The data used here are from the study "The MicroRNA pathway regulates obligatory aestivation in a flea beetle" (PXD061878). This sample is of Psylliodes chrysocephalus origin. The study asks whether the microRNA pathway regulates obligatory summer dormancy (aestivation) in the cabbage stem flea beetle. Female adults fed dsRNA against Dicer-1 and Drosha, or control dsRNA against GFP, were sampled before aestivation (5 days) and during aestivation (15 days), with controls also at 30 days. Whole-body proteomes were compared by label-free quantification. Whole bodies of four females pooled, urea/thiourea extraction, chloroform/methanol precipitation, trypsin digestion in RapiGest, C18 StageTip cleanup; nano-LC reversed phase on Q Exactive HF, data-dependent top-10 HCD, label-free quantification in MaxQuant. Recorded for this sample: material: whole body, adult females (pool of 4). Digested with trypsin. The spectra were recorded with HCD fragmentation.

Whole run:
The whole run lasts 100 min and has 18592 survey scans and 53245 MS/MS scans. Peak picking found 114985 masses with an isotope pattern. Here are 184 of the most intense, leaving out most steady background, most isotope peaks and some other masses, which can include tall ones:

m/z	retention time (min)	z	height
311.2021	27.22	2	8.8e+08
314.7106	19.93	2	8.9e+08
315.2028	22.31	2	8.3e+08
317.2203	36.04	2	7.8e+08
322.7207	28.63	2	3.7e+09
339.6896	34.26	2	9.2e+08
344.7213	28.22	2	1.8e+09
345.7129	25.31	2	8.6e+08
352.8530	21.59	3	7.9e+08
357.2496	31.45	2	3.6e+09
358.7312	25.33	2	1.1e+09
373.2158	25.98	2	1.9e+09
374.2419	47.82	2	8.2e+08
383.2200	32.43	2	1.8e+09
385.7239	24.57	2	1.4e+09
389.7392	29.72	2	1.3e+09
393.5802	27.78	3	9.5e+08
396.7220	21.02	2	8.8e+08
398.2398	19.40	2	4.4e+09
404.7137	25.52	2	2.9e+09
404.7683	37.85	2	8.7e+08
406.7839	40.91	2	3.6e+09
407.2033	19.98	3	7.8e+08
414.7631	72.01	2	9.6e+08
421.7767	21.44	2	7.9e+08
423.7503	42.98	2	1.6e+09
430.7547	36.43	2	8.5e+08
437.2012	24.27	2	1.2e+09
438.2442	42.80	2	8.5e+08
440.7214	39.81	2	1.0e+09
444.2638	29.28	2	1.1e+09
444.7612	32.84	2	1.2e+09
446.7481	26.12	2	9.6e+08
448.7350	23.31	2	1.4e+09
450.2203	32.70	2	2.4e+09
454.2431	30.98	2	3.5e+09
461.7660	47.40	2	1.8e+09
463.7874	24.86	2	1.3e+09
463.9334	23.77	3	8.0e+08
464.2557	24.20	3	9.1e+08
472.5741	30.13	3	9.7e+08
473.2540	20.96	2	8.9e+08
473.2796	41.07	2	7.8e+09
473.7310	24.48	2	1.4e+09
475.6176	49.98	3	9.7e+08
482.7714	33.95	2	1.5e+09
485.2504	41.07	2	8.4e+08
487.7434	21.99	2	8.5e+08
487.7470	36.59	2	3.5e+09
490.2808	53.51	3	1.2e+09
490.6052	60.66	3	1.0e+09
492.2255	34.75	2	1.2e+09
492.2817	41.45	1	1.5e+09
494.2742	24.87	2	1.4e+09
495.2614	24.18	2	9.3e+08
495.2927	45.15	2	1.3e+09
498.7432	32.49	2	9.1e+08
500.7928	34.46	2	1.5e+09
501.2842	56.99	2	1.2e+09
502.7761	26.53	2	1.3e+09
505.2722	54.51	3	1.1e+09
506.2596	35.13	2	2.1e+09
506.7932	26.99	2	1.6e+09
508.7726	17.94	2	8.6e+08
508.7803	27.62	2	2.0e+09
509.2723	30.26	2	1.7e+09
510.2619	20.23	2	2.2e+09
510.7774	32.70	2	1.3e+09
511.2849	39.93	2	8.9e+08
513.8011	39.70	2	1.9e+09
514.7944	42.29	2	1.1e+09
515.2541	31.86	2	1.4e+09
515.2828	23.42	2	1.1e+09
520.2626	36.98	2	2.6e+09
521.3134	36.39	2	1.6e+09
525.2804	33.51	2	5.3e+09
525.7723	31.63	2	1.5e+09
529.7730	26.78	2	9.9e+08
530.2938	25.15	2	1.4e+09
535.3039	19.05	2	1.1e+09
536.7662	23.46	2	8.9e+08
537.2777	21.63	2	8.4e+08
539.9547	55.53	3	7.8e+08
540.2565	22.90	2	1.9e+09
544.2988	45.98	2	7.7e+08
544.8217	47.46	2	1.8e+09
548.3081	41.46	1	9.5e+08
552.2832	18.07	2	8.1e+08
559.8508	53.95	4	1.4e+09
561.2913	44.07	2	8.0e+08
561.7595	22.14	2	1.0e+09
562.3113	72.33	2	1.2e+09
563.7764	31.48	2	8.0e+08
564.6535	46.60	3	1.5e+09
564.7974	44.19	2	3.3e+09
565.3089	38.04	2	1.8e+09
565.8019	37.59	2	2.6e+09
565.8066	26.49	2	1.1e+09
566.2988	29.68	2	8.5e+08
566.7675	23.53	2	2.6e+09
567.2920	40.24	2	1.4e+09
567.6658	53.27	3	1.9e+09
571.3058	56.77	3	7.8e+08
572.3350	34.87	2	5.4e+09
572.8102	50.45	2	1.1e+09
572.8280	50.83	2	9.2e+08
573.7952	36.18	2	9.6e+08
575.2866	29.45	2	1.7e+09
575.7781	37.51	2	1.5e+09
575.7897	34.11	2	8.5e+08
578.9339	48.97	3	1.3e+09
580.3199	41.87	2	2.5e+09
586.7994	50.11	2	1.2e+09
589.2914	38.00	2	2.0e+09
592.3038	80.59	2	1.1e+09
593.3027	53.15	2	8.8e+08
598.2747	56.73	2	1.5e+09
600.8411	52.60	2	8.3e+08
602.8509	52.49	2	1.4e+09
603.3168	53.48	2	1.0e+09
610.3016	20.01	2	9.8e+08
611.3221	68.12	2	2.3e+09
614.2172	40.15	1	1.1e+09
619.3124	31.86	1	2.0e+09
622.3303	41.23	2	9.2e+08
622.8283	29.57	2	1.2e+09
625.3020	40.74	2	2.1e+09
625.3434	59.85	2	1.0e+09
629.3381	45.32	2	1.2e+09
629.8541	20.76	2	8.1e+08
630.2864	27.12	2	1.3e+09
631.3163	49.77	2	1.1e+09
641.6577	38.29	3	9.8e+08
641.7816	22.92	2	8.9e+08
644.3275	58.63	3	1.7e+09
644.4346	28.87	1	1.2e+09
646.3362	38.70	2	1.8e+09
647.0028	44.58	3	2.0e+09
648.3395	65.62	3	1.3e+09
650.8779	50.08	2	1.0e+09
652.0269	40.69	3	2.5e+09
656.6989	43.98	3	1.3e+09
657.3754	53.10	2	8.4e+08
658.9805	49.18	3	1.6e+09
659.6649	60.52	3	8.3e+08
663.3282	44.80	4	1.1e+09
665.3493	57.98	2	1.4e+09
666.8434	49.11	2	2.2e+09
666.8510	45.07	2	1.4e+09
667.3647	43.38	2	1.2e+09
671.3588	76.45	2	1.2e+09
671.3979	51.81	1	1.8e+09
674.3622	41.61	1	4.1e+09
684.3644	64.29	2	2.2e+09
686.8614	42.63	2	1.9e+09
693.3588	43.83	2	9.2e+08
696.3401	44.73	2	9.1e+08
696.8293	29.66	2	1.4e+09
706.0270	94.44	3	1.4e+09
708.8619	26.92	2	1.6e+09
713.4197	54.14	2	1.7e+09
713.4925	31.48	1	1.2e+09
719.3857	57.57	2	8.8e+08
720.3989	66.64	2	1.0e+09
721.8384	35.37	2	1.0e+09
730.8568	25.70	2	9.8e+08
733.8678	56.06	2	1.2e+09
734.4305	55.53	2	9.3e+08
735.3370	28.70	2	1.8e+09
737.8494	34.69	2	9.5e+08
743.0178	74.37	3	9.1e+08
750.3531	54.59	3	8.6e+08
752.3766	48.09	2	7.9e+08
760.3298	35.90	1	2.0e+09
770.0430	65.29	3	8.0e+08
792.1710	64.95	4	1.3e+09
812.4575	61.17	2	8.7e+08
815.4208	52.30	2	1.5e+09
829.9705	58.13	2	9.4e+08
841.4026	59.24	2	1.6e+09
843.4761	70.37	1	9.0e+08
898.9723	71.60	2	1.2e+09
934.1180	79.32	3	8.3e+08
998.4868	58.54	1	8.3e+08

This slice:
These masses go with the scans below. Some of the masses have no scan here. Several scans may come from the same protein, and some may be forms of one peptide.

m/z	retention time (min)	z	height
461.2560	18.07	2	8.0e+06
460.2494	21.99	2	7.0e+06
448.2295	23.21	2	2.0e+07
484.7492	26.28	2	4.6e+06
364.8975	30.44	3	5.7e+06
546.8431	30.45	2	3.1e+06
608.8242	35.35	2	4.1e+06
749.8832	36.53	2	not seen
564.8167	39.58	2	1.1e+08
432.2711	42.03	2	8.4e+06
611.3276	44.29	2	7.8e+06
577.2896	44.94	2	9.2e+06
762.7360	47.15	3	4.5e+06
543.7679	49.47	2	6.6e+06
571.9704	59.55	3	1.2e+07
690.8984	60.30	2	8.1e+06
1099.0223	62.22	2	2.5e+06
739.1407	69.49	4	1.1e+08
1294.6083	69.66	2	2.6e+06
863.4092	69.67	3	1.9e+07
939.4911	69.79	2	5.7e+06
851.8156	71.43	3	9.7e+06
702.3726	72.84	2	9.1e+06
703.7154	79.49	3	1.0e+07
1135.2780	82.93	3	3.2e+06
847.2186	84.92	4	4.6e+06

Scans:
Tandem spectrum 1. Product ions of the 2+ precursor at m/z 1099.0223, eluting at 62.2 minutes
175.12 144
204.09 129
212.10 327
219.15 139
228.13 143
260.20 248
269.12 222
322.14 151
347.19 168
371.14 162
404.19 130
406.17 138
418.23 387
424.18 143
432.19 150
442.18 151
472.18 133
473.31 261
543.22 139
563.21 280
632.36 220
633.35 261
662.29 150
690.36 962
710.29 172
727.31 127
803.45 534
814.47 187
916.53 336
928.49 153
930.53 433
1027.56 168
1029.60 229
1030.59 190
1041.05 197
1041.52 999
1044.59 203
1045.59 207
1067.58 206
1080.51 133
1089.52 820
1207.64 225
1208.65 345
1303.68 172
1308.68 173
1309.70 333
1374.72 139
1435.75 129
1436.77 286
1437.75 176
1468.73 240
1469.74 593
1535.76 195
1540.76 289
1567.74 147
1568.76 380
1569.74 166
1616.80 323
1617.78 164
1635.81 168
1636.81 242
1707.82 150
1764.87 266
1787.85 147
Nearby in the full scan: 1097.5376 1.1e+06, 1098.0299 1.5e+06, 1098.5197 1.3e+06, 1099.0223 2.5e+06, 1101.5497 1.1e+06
Best match: TGYSGNFC[Carbamidomethyl]TYQLLGC[Carbamidomethyl]GGVLK with an M+2 precursor [98%]
Source protein: Cubilin (PSYICH_LOCUS4490, A0A9P0G9V9)
Peak labels: y2 (260.20); y5 (473.31); y7 (690.36); y8 (803.45); y9 (916.53); y10 (1044.59); y11 (1207.64); y12 (1308.68); y13 (1468.73); b3 (322.14); b7 (727.31); y10-17 (1027.56); b6-17 (563.21); b7-17 (710.29); prec-17(2+) (1089.52); int. SGNF (406.17); y10 M+1 (1045.59); y11 M+1 (1208.65); y12 M+1 (1309.70); y13 M+1 (1469.74)

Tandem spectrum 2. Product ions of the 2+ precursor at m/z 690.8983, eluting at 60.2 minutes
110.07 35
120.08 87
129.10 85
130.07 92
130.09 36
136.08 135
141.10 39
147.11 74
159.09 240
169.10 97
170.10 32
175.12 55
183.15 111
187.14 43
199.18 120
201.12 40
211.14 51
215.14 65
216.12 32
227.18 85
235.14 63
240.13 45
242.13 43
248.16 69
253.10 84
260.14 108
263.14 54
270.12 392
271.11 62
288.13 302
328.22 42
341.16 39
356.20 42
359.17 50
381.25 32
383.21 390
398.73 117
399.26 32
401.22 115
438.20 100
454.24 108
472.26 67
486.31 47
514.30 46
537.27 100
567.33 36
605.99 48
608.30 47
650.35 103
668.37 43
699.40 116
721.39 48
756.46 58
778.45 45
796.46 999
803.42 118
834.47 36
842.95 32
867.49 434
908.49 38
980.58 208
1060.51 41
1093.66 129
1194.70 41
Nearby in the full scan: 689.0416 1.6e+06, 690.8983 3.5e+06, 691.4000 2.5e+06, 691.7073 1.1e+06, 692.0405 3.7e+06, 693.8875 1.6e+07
Best match: WTIIAPPQDVIK [99%]
Source protein: Cubilin (PSYICH_LOCUS4490, A0A9P0G9V9)
Peak labels: y1 (147.11); y6 (699.40); y7 (796.46); y7(2+) (398.73); y8 (867.49); y9 (980.58); y10 (1093.66); y11 (1194.70); b2 (288.13); b3 (401.22); b4 (514.30); y1-18 (129.10); y1-17 (130.09); y7-18 (778.45); b2-18 (270.12); b3-18 (383.21); b5-18 (567.33); a2 (260.14); a4 (486.31); int. AP-28 (141.10); int. AP (169.10); int. TI-28 (187.14); int. II-28 (199.18); int. TI (215.14); int. II (227.18); int. TII (328.22); int. TIIA (399.26); int. PPQD (438.20); int. PPQDV (537.27); int. PPQDVI (650.35); imm W (159.09)

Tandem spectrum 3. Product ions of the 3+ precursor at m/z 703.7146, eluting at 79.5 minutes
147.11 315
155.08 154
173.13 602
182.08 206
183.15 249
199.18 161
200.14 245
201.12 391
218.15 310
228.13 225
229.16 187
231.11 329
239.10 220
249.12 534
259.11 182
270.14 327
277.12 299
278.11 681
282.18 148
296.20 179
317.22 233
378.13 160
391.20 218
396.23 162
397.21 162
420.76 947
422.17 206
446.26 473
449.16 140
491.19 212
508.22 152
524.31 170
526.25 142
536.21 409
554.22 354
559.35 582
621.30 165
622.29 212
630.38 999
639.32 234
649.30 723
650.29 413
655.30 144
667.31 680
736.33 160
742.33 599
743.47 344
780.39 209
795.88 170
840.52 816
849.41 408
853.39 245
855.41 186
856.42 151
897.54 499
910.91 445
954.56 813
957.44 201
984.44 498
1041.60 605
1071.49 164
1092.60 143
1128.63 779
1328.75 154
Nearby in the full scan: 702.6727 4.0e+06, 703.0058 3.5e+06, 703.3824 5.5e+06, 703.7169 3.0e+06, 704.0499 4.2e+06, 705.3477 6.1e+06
Best match: EFYNIISISSGGPLAIEVAK with an M+1 precursor [99%]
Source protein: Uncharacterized protein (PSYICH_LOCUS14928, A0A9P0GMS7)
Peak labels: y1 (147.11); y2 (218.15); y3 (317.22); y4 (446.26); y5 (559.35); y6 (630.38); y7 (743.47); y8 (840.52); y8(2+) (420.76); y9 (897.54); y10 (954.56); y11 (1041.60); y12 (1128.63); y14 (1328.75); b2 (277.12); b4 (554.22); b5 (667.31); b6 (780.39); y2-18 (200.14); y2-17 (201.12); b2-18 (259.11); b3-18 (422.17); b4-18 (536.21); b5-18 (649.30); b7-18 (849.41); a2 (249.12); a5 (639.32); int. GP (155.08); int. NI (228.13); int. YN (278.11); int. PLA (282.18); int. YNI (391.20); int. PLAIE (524.31)

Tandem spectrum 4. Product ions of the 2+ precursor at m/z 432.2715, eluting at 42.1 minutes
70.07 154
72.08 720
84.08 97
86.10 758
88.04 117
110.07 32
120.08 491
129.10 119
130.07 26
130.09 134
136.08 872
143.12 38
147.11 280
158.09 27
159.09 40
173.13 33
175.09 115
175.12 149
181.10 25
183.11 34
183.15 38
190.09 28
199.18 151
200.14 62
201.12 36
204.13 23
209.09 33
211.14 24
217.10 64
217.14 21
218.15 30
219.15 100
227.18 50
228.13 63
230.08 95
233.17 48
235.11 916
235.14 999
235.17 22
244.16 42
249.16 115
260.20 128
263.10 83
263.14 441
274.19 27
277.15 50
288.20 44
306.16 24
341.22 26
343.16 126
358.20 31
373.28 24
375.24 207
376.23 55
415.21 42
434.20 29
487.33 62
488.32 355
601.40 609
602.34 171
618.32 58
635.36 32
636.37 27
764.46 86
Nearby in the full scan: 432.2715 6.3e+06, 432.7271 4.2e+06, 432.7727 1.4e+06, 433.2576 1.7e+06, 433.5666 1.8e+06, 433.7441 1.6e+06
Best match: VYLLSIR [99%]
Source protein: Cubilin (PSYICH_LOCUS4490, A0A9P0G9V9)
Peak labels: y1 (175.12); y2 (288.20); y3 (375.24); y4 (488.32); y5 (601.40); y6 (764.46); b2 (263.14); b3 (376.23); y1-17 (158.09); y3-17 (358.20); a2 (235.14); int. LS-28 (173.13); int. LS-18 (183.11); int. LL-28 (199.18); int. LS (201.12); int. LL (227.18); int. YL-28 (249.16); int. YL (277.15); imm V (72.08); imm L/I (86.10); imm Y (136.08)

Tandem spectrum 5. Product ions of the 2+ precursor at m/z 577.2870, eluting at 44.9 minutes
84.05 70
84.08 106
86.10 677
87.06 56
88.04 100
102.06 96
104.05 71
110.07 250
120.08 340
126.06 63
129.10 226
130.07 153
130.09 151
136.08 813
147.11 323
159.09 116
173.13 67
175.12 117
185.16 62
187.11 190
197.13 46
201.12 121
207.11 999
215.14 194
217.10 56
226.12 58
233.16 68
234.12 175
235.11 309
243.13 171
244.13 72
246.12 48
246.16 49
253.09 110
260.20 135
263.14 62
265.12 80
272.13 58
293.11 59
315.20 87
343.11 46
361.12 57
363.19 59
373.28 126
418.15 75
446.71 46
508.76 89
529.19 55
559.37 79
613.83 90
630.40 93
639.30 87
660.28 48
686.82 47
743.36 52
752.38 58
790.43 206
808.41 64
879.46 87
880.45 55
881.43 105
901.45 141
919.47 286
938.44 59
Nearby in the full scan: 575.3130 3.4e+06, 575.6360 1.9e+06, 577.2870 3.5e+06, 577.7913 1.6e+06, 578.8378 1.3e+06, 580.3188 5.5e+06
Best match: AYEC[Carbamidomethyl]AWLLK [98%]
Source protein: Cubilin (PSYICH_LOCUS4490, A0A9P0G9V9)
Peak labels: y1 (147.11); y2 (260.20); y3 (373.28); y4 (559.37); y5 (630.40); y6 (790.43); y7 (919.47); b2 (235.11); y1-18 (129.10); y1-17 (130.09); b2-18 (217.10); a2 (207.11); int. YE-28 (265.12); int. YE (293.11); int. EC[Carbamidomethyl]A-18 (343.11); int. EC[Carbamidomethyl]A (361.12); int. C[Carbamidomethyl]AW (418.15); imm E-18 (84.05); imm K-17 (84.08); imm L/I (86.10); imm E (102.06); imm Y (136.08); imm W (159.09)
Likely interfering peptide: DGVELFETDK/2 at m/z 576.78, with b3 (272.13); y3 (363.19); y5 (639.30); y6 (752.38); y7 (881.43)

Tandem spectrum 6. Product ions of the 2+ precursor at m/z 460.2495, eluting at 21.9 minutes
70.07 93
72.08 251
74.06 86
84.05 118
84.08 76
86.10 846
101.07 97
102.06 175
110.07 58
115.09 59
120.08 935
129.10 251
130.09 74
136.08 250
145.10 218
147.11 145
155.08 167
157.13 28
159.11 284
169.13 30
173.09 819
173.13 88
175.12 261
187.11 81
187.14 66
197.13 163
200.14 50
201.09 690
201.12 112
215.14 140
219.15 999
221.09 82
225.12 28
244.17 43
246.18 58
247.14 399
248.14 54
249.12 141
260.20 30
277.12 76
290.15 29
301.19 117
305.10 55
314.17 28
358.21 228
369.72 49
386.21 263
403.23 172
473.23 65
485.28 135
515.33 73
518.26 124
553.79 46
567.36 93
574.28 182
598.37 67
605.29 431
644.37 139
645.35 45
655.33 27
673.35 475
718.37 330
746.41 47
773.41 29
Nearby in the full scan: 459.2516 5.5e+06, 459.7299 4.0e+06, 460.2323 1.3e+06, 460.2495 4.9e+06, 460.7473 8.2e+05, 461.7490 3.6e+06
Best match: FVVTDGPGK [99%]
Source protein: Cubilin (PSYICH_LOCUS4490, A0A9P0G9V9)
Peak labels: y1 (147.11); y3 (301.19); y4 (358.21); y5 (473.23); y6 (574.28); y7 (673.35); b2 (247.14); y1-18 (129.10); y1-17 (130.09); y2-17 (187.11); y7-18 (655.33); a2 (219.15); imm P (70.07); imm V (72.08); imm T (74.06); imm K-17 (84.08); imm F (120.08)

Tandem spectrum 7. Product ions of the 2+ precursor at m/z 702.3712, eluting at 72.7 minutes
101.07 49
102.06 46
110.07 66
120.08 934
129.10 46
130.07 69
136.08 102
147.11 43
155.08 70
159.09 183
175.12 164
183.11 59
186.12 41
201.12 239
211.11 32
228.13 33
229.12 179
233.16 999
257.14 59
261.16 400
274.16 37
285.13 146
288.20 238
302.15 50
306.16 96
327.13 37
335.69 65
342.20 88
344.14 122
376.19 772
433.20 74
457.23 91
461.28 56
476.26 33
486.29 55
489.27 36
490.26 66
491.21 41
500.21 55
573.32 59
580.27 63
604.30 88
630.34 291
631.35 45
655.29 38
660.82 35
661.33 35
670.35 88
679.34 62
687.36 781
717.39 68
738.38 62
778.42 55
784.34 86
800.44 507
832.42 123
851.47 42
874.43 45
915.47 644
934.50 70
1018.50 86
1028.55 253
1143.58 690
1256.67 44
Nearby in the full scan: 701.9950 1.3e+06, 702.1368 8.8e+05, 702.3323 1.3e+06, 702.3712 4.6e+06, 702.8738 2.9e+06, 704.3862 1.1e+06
Best match: FLDIDLGPNIMR [99%]
Source protein: Cubilin (PSYICH_LOCUS4490, A0A9P0G9V9)
Peak labels: y1 (175.12); y2 (306.16); y5 (630.34); y6 (687.36); y7 (800.44); y8 (915.47); y9 (1028.55); y10 (1143.58); y11 (1256.67); b2 (261.16); b3 (376.19); b4 (489.27); b5 (604.30); a2 (233.16); a4 (461.28); int. GP (155.08); int. LD-28 (201.12); int. NI (228.13); int. LD (229.12); int. LDI (342.20); int. DID (344.14); int. LDID (457.23); imm F (120.08)

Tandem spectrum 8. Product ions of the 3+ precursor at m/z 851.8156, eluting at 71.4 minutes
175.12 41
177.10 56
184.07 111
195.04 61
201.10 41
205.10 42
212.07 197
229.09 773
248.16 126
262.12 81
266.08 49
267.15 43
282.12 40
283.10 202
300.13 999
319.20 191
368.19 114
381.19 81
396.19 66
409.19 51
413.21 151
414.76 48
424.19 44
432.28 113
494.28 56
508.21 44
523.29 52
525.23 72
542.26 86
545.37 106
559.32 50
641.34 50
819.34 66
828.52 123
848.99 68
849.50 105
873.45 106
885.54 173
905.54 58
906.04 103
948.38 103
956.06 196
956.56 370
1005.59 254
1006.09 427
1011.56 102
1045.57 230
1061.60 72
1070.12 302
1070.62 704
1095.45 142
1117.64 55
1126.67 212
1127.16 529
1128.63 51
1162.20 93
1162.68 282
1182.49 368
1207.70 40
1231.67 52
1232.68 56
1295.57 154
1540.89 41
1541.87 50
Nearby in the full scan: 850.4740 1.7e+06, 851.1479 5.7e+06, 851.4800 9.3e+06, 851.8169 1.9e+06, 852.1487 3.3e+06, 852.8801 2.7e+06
Best match: NNALEVTLRPVLSVC[Carbamidomethyl]GPSVLIATK with an M+2 precursor [99%]
Source protein: Cubilin (PSYICH_LOCUS4490, A0A9P0G9V9)
Peak labels: y2 (248.16); y3 (319.20); y4 (432.28); y5 (545.37); y8 (828.52); y8(2+) (414.76); y9 (885.54); y10 (1045.57); y10(2+) (523.29); y12 (1231.67); y15 (1540.89); y16(2+) (848.99); y17(2+) (905.54); y18(2+) (956.06); y19(2+) (1005.59); y20(2+) (1070.12); y21(2+) (1126.67); b2 (229.09); b3 (300.13); b4 (413.21); b5 (542.26); b9 (1011.56); y20-17(2+) (1061.60); b2-17 (212.07); b3-18 (282.12); b3-17 (283.10); b4-17 (396.19); b5-17 (525.23); a2 (201.10); y16(2+) M+1 (849.50); y17(2+) M+1 (906.04); y18(2+) M+1 (956.56); y19(2+) M+1 (1006.09); y20(2+) M+1 (1070.62); y12 M+1 (1232.68)

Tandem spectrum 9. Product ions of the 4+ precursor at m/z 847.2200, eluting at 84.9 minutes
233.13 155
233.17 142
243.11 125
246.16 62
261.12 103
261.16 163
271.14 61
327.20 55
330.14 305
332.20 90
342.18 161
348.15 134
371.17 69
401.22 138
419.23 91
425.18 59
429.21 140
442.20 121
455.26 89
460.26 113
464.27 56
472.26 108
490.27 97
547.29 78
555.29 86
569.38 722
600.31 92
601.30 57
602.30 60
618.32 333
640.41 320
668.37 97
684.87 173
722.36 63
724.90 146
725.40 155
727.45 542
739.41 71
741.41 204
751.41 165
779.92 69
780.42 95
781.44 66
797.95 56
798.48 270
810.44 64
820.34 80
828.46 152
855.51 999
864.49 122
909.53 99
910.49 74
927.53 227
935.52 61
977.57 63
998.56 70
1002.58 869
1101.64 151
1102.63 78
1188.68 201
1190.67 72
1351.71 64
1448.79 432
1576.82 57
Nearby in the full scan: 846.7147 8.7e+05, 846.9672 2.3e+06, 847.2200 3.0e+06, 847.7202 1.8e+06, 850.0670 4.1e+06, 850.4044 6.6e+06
Best match: FLAQSAPLVAQNQLIAAAQPYSVFGASAPLLAR with an M+2 precursor [98%]
Source protein: Cuticle protein (PSYICH_LOCUS9883, A0A9P0GGE9)
Peak labels: y2 (246.16); y5 (569.38); y6 (640.41); y7 (727.45); y8 (798.48); y9 (855.51); y10 (1002.58); y11 (1101.64); y12 (1188.68); y14 (1448.79); y14(2+) (724.90); b2 (261.16); b3 (332.20); b4 (460.26); b5 (547.29); b6 (618.32); b8 (828.46); b9 (927.53); b10 (998.56); y15-18(2+) (779.92); b6-18 (600.31); b6-17 (601.30); b9-17 (910.49); b13-17 (1351.71); a2 (233.17); int. PY-28 (233.13); int. QN (243.11); int. PY (261.12); int. AAQ (271.14); int. IAAA (327.20); int. PYS-18 (330.14); int. AAAQ (342.18); int. PYS (348.15); int. QNQ (371.17); int. AQNQ (442.20); b6-17 M+1 (602.30); y14(2+) M+1 (725.40); y15-18(2+) M+1 (780.42)

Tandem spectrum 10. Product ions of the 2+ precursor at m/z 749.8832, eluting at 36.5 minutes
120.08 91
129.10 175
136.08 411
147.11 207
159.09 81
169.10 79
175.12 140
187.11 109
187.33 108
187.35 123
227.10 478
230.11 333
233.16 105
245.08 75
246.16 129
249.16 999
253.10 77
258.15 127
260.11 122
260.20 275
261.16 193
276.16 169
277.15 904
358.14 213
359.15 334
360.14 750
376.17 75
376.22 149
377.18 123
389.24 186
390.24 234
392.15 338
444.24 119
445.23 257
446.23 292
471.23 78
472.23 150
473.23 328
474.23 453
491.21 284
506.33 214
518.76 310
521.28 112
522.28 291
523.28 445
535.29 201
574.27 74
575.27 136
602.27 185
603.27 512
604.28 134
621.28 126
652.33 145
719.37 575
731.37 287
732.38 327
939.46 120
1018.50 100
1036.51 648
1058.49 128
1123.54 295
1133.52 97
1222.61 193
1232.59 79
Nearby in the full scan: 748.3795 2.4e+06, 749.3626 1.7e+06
Best match: YIVSPGYPSPYQK [99%]
Source protein: Cubilin (PSYICH_LOCUS4490, A0A9P0G9V9)
Peak labels: y1 (147.11); y4 (535.29); y6 (719.37); y8 (939.46); y9 (1036.51); y9(2+) (518.76); y10 (1123.54); y11 (1222.61); b2 (277.15); b3 (376.22); y1-18 (129.10); y2-17 (258.15); y9-18 (1018.50); a2 (249.16); imm Y (136.08)

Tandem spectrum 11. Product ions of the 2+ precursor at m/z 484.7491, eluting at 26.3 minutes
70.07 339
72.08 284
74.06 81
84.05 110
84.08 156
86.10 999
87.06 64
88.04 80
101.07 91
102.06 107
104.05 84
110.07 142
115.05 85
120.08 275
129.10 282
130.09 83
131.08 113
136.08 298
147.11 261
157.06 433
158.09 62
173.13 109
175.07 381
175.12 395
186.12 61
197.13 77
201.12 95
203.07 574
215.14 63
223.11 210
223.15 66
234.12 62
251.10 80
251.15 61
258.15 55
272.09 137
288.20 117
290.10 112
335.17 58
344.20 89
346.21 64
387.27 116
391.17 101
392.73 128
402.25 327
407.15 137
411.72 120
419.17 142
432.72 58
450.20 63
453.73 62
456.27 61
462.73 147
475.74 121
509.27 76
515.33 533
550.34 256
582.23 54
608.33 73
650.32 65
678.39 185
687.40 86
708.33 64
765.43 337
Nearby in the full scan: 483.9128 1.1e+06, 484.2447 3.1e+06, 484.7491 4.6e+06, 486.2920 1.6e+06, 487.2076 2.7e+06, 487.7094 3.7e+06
Best match: SDSYINIR with an M+1 precursor [99%]
Source protein: Cubilin (PSYICH_LOCUS4490, A0A9P0G9V9)
Peak labels: y1 (175.12); y2 (288.20); y3 (402.25); y4 (515.33); y5 (678.39); y6 (765.43); b2 (203.07); b3 (290.10); y1-17 (158.09); b3-18 (272.09); a2 (175.07); int. SY-28 (223.11); int. SY (251.10); imm L/I (86.10); imm N (87.06); imm D (88.04); imm Y (136.08)

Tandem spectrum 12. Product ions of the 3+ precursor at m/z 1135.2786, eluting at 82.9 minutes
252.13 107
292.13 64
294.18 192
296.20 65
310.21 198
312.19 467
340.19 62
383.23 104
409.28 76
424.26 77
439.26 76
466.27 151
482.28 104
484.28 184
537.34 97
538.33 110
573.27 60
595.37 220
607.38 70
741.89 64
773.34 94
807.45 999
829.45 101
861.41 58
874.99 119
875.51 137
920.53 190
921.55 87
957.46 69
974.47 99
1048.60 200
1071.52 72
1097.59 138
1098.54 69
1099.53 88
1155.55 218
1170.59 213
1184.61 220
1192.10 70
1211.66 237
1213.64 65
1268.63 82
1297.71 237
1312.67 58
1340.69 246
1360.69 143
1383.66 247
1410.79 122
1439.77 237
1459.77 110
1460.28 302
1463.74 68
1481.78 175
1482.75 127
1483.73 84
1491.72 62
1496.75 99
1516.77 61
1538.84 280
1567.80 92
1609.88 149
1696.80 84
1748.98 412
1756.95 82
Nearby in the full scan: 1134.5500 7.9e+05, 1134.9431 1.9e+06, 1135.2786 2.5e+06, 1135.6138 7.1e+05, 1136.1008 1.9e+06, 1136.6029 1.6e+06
Best match: ATPLTPVVQLSMSDN[Deamidated]VPLVVEYQIPDLGHLR with an M+1 precursor [75%]; ATPLTPVVQLSMSDNVPLVVEYQIPDLGHLR with an M+2 precursor [10%]
The extra dalton could be deamidation or an isotope peak.
Source protein: DNA sliding clamp PCNA (PSYICH_LOCUS14823, A0A9P0GI88)
Peak labels, taking the likeliest candidate: y4 (482.28); y5 (595.37); y7 (807.45); y8 (920.53); y9 (1048.60); y10 (1211.66); y11 (1340.69); y12 (1439.77); y13 (1538.84); y15 (1748.98); y15(2+) (874.99); y21(2+) (1192.10); y23(2+) (1312.67); y26(2+) (1460.28); b4 (383.23); b5 (484.28); b3-18 (252.13); b5-18 (466.27); int. YQ (292.13); int. TPL-18 (294.18); int. PVV (296.20); int. VPL (310.21); int. TPL (312.19); int. VPLV (409.28); int. PVVQ (424.26); int. IPDL (439.26); int. PVVQL (537.34); int. PLTPVV (607.38)

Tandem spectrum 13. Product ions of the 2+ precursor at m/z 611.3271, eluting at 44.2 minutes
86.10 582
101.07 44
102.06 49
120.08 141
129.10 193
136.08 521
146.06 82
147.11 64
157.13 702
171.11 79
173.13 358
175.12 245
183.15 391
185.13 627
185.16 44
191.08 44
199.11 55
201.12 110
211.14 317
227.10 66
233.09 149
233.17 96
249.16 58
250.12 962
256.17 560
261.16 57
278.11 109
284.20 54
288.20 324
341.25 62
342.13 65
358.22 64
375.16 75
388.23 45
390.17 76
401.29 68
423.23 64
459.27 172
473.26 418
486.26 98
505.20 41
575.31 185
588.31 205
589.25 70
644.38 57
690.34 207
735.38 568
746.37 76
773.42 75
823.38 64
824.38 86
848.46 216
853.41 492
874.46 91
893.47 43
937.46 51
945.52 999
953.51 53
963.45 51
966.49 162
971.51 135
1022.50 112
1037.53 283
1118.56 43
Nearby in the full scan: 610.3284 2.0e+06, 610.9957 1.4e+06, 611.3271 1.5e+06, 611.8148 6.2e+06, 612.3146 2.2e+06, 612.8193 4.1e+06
Best match: AIAIYDATDLR [99%]
Source protein: Cubilin (PSYICH_LOCUS4490, A0A9P0G9V9)
Peak labels: y1 (175.12); y2 (288.20); y5 (575.31); y6 (690.34); y7 (853.41); y8 (966.49); y9 (1037.53); b2 (185.13); b3 (256.17); y4-18 (486.26); a2 (157.13); imm L/I (86.10); imm Y (136.08)
Likely interfering peptide: NYPLFEAVNR/2 at m/z 611.82, with b2 (278.11); b3 (375.16); y3 (388.23); y4 (459.27); y5 (588.31); y6 (735.38); y7 (848.46); y8 (945.52)

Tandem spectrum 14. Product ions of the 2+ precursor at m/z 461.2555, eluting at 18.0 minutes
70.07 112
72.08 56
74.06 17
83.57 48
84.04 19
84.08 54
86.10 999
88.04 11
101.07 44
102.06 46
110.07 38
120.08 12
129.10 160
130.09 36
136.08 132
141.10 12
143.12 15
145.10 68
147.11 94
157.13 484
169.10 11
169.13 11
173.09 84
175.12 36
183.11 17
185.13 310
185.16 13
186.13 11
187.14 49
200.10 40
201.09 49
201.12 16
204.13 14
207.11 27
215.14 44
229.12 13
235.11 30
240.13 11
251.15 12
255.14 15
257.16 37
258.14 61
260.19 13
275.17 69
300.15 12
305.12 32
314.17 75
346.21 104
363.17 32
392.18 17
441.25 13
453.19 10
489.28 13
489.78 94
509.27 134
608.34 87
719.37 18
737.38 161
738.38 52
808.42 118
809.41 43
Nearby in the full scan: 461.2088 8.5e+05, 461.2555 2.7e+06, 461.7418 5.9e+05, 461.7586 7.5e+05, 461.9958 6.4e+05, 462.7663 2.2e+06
Best match: LAEVYAQK [99%]
Source protein: Uncharacterized protein (PSYICH_LOCUS14928, A0A9P0GMS7)
Peak labels: y1 (147.11); y2 (275.17); y3 (346.21); y4 (509.27); y4(2+) (255.14); y5 (608.34); y6 (737.38); y7 (808.42); b2 (185.13); b3 (314.17); y1-18 (129.10); y1-17 (130.09); y2-18 (257.16); y2-17 (258.14); y6-18 (719.37); a2 (157.13); int. AE-28 (173.09); int. AQ (200.10); int. AE (201.09); int. EV-28 (201.12); int. YA-28 (207.11); int. EV (229.12); int. YA (235.11); int. AEV (300.15); int. YAQ (363.17); int. EVY (392.18); imm V (72.08); imm E-18 (84.04); imm K-17 (84.08); imm L/I (86.10); imm Q (101.07); imm E (102.06); imm Y (136.08)

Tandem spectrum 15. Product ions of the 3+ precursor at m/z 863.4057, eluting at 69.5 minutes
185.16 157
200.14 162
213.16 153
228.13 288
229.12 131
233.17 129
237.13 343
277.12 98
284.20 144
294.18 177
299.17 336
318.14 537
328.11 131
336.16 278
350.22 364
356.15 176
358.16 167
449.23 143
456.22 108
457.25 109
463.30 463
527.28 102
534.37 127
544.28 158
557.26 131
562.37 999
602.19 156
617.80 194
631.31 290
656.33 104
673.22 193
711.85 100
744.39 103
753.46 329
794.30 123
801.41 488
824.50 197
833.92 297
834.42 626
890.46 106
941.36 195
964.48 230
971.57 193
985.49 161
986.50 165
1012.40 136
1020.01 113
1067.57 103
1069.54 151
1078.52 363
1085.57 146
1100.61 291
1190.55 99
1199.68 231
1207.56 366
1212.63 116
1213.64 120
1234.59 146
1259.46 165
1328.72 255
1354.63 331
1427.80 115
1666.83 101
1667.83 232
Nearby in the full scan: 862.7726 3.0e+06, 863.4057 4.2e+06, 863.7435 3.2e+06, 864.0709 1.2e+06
Best match: VHILVPDDC[Carbamidomethyl]NAFENYGLSSYFK [99%]
Source protein: Uncharacterized protein (PSYICH_LOCUS14928, A0A9P0GMS7)
Peak labels: y2 (294.18); y3 (457.25); y4 (544.28); y5 (631.31); y6 (744.39); y7 (801.41); y8 (964.48); y9 (1078.52); y10 (1207.56); y11 (1354.63); b2 (237.13); b3 (350.22); b4 (463.30); b5 (562.37); b11 (1234.59); b11(2+) (617.80); y10-17 (1190.55); a5 (534.37); int. PDD (328.11); int. PDDC[Carbamidomethyl]N (602.19); int. PDDC[Carbamidomethyl]NA (673.22)

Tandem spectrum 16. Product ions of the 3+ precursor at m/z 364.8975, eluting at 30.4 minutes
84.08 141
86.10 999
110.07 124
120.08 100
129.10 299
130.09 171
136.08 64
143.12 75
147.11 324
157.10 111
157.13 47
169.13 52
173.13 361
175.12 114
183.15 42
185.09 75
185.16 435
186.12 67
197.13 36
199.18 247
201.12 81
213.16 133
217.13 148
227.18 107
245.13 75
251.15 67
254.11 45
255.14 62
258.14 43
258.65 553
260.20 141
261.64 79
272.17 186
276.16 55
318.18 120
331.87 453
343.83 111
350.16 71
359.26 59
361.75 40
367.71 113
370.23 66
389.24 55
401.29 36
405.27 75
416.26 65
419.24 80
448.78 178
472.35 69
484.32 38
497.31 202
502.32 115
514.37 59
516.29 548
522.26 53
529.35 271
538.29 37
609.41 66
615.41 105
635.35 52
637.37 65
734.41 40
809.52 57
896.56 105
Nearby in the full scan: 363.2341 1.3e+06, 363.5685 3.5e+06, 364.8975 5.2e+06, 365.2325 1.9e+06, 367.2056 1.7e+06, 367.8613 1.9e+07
Best match: VPSSLHLVLK [99%]
Source protein: Cubilin (PSYICH_LOCUS4490, A0A9P0G9V9)
Peak labels: y1 (147.11); y2 (260.20); y3 (359.26); y4 (472.35); y5 (609.41); y6(2+) (361.75); y7 (809.52); y7(2+) (405.27); y8 (896.56); y8(2+) (448.78); y9(2+) (497.31); y9(3+) (331.87); b2 (197.13); b7 (734.41); b7(2+) (367.71); y1-18 (129.10); y1-17 (130.09); a2 (169.13); int. PSSLH (522.26); int. PSSLHL (635.35); imm K-17 (84.08); imm L/I (86.10); imm H (110.07)

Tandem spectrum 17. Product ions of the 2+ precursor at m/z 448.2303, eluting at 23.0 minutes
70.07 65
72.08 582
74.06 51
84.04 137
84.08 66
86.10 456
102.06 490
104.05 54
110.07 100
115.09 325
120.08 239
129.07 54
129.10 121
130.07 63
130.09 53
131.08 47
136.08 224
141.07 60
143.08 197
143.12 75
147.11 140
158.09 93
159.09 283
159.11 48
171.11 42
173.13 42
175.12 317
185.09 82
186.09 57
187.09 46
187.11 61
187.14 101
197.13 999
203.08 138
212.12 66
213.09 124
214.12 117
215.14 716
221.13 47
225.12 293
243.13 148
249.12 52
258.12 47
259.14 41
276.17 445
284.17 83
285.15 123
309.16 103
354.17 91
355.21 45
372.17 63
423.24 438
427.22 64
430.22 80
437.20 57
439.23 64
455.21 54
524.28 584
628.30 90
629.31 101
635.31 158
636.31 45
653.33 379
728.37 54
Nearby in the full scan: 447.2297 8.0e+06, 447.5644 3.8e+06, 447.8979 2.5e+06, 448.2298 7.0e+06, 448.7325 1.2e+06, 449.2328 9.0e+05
Best match: ELETFTR [99%]
Source protein: Uncharacterized protein (PSYICH_LOCUS14928, A0A9P0GMS7)
Peak labels: y1 (175.12); y2 (276.17); y3 (423.24); y4 (524.28); y5 (653.33); b2 (243.13); y1-17 (158.09); y2-17 (259.14); y5-18 (635.31); b2-18 (225.12); b3-18 (354.17); b4-18 (455.21); a1 (102.06); a2 (215.14); int. TF-28 (221.13); int. TF (249.12); imm T (74.06); imm E-18 (84.04); imm L/I (86.10); imm F (120.08)

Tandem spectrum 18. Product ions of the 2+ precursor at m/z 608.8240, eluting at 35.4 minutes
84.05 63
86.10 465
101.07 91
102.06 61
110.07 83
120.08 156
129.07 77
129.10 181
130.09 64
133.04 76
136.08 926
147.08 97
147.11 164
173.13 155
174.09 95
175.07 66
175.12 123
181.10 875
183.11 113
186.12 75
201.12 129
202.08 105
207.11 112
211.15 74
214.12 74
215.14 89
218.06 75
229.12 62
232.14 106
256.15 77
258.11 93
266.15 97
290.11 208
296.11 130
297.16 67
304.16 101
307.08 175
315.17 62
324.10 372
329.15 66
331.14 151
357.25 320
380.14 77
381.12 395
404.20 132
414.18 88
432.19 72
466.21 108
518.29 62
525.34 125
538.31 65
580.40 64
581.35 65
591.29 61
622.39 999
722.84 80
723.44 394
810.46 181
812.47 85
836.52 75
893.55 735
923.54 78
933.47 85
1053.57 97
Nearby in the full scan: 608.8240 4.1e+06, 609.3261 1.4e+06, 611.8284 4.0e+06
Best match: YC[Carbamidomethyl]GLTPPAPIK [99%]
Source protein: Cubilin (PSYICH_LOCUS4490, A0A9P0G9V9)
Peak labels: y1 (147.11); y3 (357.25); y5 (525.34); y6 (622.39); y7 (723.44); y8 (836.52); y9 (893.55); y10 (1053.57); b2 (324.10); b3 (381.12); y1-18 (129.10); y1-17 (130.09); y10-18(2+) (518.29); a2 (296.11); int. PI (211.15); int. LT (215.14); int. C[Carbamidomethyl]G (218.06); int. PPA (266.15); int. C[Carbamidomethyl]GL (331.14); int. C[Carbamidomethyl]GLT (432.19); imm L/I (86.10); imm C(cam) (133.04); imm Y (136.08)

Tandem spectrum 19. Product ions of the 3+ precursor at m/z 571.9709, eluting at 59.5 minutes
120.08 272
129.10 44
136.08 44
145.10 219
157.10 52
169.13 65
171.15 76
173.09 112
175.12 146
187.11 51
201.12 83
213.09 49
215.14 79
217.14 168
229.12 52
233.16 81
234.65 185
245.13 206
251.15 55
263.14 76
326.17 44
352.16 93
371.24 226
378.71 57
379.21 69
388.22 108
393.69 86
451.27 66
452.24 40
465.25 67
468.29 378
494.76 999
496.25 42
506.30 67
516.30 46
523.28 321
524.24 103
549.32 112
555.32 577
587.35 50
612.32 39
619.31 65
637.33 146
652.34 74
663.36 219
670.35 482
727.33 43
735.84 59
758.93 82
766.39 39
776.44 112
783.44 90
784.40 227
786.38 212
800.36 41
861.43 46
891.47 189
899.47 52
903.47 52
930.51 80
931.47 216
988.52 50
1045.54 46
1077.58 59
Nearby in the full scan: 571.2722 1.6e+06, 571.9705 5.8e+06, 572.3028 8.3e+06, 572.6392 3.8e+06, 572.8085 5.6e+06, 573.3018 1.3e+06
Best match: TADVHLFFIDSPPVR [99%]
Source protein: Uncharacterized protein (PSYICH_LOCUS14928, A0A9P0GMS7)
Peak labels: y1 (175.12); y3 (371.24); y4 (468.29); y4(2+) (234.65); y5 (555.32); y6 (670.35); y7 (783.44); y8 (930.51); y9 (1077.58); b2 (173.09); b5 (524.24); b6 (637.33); b7 (784.40); b8 (931.47); y4-17 (451.27); y6-18 (652.34); b7-18 (766.39); a2 (145.10); a5 (496.25); a8 (903.47); int. ID-28 (201.12); int. ID (229.12); int. HL (251.15); int. DVH (352.16); int. DVHL (465.25); imm F (120.08)

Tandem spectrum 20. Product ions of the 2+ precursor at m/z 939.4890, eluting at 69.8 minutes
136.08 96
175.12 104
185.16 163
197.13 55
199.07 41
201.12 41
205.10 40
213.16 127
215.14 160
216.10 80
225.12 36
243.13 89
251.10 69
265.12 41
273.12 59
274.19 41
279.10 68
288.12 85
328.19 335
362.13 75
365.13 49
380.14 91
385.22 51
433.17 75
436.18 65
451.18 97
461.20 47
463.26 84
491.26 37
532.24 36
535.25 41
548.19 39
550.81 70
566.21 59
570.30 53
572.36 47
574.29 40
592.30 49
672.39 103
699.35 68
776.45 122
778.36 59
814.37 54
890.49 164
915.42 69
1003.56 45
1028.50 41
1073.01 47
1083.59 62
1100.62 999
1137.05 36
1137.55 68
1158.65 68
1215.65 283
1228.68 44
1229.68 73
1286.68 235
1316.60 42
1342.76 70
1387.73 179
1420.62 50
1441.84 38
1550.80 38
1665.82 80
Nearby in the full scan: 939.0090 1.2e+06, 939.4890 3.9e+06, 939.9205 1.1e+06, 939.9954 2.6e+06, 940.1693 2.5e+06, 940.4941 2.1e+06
Best match: IVDYTADPINGFNALVR [99%]
Source protein: Cuticle protein (PSYICH_LOCUS9883, A0A9P0GGE9)
Peak labels: y1 (175.12); y2 (274.19); y5 (572.36); y7 (776.45); y8 (890.49); y10 (1100.62); y10(2+) (550.81); y11 (1215.65); y12 (1286.68); y13 (1387.73); y14 (1550.80); y15 (1665.82); b2 (213.16); b3 (328.19); b4 (491.26); b5 (592.30); b7 (778.36); y10-17 (1083.59); b5-18 (574.29); a2 (185.16); a4 (463.26); int. GF (205.10); int. DY-28 (251.10); int. YT (265.12); int. DY (279.10); int. TAD (288.12); int. DYT-18 (362.13); int. DYT (380.14); int. DYTA (451.18); imm Y (136.08)
Likely interfering peptide: ELASEC[Carbamidomethyl]GFEVDDEGAFVIDHLNYDITDEGQHTK/4 at m/z 939.17, with b2 (243.13); y3 (385.22); y5 (570.30); y6 (699.35); y7 (814.37); y8 (915.42); y9 (1028.50)

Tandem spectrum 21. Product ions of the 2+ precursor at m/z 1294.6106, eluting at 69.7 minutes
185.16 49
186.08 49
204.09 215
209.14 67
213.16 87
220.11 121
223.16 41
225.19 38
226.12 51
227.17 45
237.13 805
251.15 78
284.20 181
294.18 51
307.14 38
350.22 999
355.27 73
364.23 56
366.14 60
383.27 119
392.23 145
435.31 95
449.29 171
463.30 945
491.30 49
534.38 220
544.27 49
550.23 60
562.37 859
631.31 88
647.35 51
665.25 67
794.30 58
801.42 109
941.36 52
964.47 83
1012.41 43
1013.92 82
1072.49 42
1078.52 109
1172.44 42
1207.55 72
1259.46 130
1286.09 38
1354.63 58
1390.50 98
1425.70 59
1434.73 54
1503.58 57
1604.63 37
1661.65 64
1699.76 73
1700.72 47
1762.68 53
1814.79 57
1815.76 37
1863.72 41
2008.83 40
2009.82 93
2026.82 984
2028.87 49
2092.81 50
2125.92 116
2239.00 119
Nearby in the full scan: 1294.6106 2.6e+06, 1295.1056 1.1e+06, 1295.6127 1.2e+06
The same neutral mass as scan 15, in a different charge state and at about the same time. The peaks in common include that scan's y2, y4, y5, y7, y8, y9, y10 and y11.
Best match: VHILVPDDC[Carbamidomethyl]NAFENYGLSSYFK [99%]
Source protein: Uncharacterized protein (PSYICH_LOCUS14928, A0A9P0GMS7)
Peak labels: y2 (294.18); y4 (544.27); y5 (631.31); y7 (801.42); y8 (964.47); y9 (1078.52); y10 (1207.55); y11 (1354.63); y14 (1699.76); y15 (1814.79); y17 (2026.82); y17(2+) (1013.92); y18 (2125.92); y19 (2239.00); b2 (237.13); b3 (350.22); b4 (463.30); b5 (562.37); y17-18 (2008.83); y17-17 (2009.82); a2 (209.14); a4 (435.31); a5 (534.38); prec-17(2+) (1286.09); int. LV-28 (185.16); int. LV (213.16); int. HI-28 (223.16); int. IL (227.17); int. HI (251.15); int. HIL (364.23)

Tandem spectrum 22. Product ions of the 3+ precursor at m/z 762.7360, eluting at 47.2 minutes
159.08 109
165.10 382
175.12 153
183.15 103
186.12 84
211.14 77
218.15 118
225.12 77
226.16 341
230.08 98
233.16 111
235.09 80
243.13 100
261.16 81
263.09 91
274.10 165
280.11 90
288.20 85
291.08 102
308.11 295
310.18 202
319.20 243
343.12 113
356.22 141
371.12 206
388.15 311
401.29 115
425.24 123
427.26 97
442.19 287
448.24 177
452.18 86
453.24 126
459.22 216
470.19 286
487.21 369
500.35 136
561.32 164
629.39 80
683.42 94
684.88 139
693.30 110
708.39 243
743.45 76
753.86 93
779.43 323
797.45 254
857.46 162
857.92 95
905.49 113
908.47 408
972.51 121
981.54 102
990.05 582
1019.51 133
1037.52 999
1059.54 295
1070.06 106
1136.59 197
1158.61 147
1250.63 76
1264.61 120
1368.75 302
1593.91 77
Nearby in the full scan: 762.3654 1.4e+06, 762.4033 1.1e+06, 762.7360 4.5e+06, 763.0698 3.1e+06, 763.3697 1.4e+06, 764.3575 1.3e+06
Best match: FC[Carbamidomethyl]GTNLPKPIVSDNNEVIIR [99%]
Source protein: Cubilin (PSYICH_LOCUS4490, A0A9P0G9V9)
Peak labels: y1 (175.12); y2 (288.20); y3 (401.29); y4 (500.35); y5 (629.39); y8 (972.51); y9 (1059.54); y10 (1158.61); y12 (1368.75); y12(2+) (684.88); y14 (1593.91); y14(2+) (797.45); y18(2+) (990.05); y19(2+) (1070.06); b2 (308.11); b6 (693.30); y18-17(2+) (981.54); a2 (280.11)
Likely interfering peptide: TGDNVEEAFLETAK/2 at m/z 762.37, with b2 (159.08); y2 (218.15); y3 (319.20); b4 (388.15); y4 (448.24); b5 (487.21); y5 (561.32); y6 (708.39); y7 (779.43); y8 (908.47); y9 (1037.52); y10 (1136.59); y11 (1250.63)

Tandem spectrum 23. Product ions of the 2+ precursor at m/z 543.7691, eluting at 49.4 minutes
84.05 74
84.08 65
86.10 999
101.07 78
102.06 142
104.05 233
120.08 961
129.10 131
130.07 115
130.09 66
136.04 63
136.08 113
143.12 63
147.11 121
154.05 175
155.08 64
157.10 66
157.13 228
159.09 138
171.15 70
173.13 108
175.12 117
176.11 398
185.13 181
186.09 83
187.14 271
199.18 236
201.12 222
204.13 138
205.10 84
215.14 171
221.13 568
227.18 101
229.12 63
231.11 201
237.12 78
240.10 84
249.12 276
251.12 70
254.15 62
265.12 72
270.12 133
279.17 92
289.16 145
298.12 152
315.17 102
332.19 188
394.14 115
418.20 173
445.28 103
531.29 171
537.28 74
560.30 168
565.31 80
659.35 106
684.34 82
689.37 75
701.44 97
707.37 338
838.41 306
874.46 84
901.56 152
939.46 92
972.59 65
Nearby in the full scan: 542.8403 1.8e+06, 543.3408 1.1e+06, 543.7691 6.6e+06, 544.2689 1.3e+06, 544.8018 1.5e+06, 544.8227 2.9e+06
Best match: FTMFDIQGK [99%]
Source protein: Cubilin (PSYICH_LOCUS4490, A0A9P0G9V9)
Peak labels: y1 (147.11); y2 (204.13); y3 (332.19); y4 (445.28); y5 (560.30); y6 (707.37); y7 (838.41); y8 (939.46); b2 (249.12); y1-18 (129.10); y1-17 (130.09); y3-17 (315.17); b2-18 (231.11); a2 (221.13); int. QG (186.09); int. DI-28 (201.12); int. DI (229.12); int. MFD (394.14); imm Q-17 (84.05); imm K-17 (84.08); imm L/I (86.10); imm Q (101.07); imm M (104.05); imm F (120.08)

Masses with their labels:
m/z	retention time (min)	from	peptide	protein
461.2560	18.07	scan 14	LAEVYAQK	Uncharacterized protein (A0A9P0GMS7)
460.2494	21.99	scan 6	FVVTDGPGK	Cubilin (A0A9P0G9V9)
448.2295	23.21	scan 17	ELETFTR	Uncharacterized protein (A0A9P0GMS7)
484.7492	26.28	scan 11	SDSYINIR with an M+1 precursor	Cubilin (A0A9P0G9V9)
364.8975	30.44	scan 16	VPSSLHLVLK	Cubilin (A0A9P0G9V9)
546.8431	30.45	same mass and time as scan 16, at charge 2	VPSSLHLVLK	Cubilin (A0A9P0G9V9)
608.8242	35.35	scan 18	YC[Carbamidomethyl]GLTPPAPIK	Cubilin (A0A9P0G9V9)
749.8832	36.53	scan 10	YIVSPGYPSPYQK	Cubilin (A0A9P0G9V9)
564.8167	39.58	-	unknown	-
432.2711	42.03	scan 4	VYLLSIR	Cubilin (A0A9P0G9V9)
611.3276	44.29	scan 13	AIAIYDATDLR	Cubilin (A0A9P0G9V9)
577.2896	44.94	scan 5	AYEC[Carbamidomethyl]AWLLK	Cubilin (A0A9P0G9V9)
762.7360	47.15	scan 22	FC[Carbamidomethyl]GTNLPKPIVSDNNEVIIR	Cubilin (A0A9P0G9V9)
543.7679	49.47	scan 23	FTMFDIQGK	Cubilin (A0A9P0G9V9)
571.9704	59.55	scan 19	TADVHLFFIDSPPVR	Uncharacterized protein (A0A9P0GMS7)
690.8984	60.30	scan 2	WTIIAPPQDVIK	Cubilin (A0A9P0G9V9)
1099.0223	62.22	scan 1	TGYSGNFC[Carbamidomethyl]TYQLLGC[Carbamidomethyl]GGVLK with an M+2 precursor	Cubilin (A0A9P0G9V9)
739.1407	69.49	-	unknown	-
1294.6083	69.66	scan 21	VHILVPDDC[Carbamidomethyl]NAFENYGLSSYFK	Uncharacterized protein (A0A9P0GMS7)
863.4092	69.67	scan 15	VHILVPDDC[Carbamidomethyl]NAFENYGLSSYFK	Uncharacterized protein (A0A9P0GMS7)
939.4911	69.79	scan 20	IVDYTADPINGFNALVR	Cuticle protein (A0A9P0GGE9)
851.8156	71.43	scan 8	NNALEVTLRPVLSVC[Carbamidomethyl]GPSVLIATK with an M+2 precursor	Cubilin (A0A9P0G9V9)
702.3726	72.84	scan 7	FLDIDLGPNIMR	Cubilin (A0A9P0G9V9)
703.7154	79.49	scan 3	EFYNIISISSGGPLAIEVAK with an M+1 precursor	Uncharacterized protein (A0A9P0GMS7)
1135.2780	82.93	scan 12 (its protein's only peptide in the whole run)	ATPLTPVVQLSMSDN[Deamidated]VPLVVEYQIPDLGHLR with an M+1 precursor (uncertain)	DNA sliding clamp PCNA (A0A9P0GI88) (rests on one peptide)
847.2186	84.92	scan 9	FLAQSAPLVAQNQLIAAAQPYSVFGASAPLLAR with an M+2 precursor	Cuticle protein (A0A9P0GGE9)

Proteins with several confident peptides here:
- Scans 1, 2, 4, 5, 6, 7, 8, 10, 11, 13, 16, 18, 22 and 23: 14 peptides of Cubilin (PSYICH_LOCUS4490, A0A9P0G9V9). These scans cover residues 123-129, 477-496, 1003-1014, 1986-1996, 2478-2506, 2560-2571, 2575-2585, 2782-2790, 3000-3012, 3343-3366, 3652-3670 and 3703-3710 of its 3737 residues.
- Scans 3, 14, 15, 17, 19 and 21: 5 peptides of Uncharacterized protein (PSYICH_LOCUS14928, A0A9P0GMS7). These scans cover residues 1907-1913, 1934-1941, 1949-1968, 1974-1988 and 2078-2099 of its 2132 residues.
- Scans 9 and 20: 2 peptides of Cuticle protein (PSYICH_LOCUS9883, A0A9P0GGE9). These scans cover residues 99-115 and 192-224 of its 241 residues.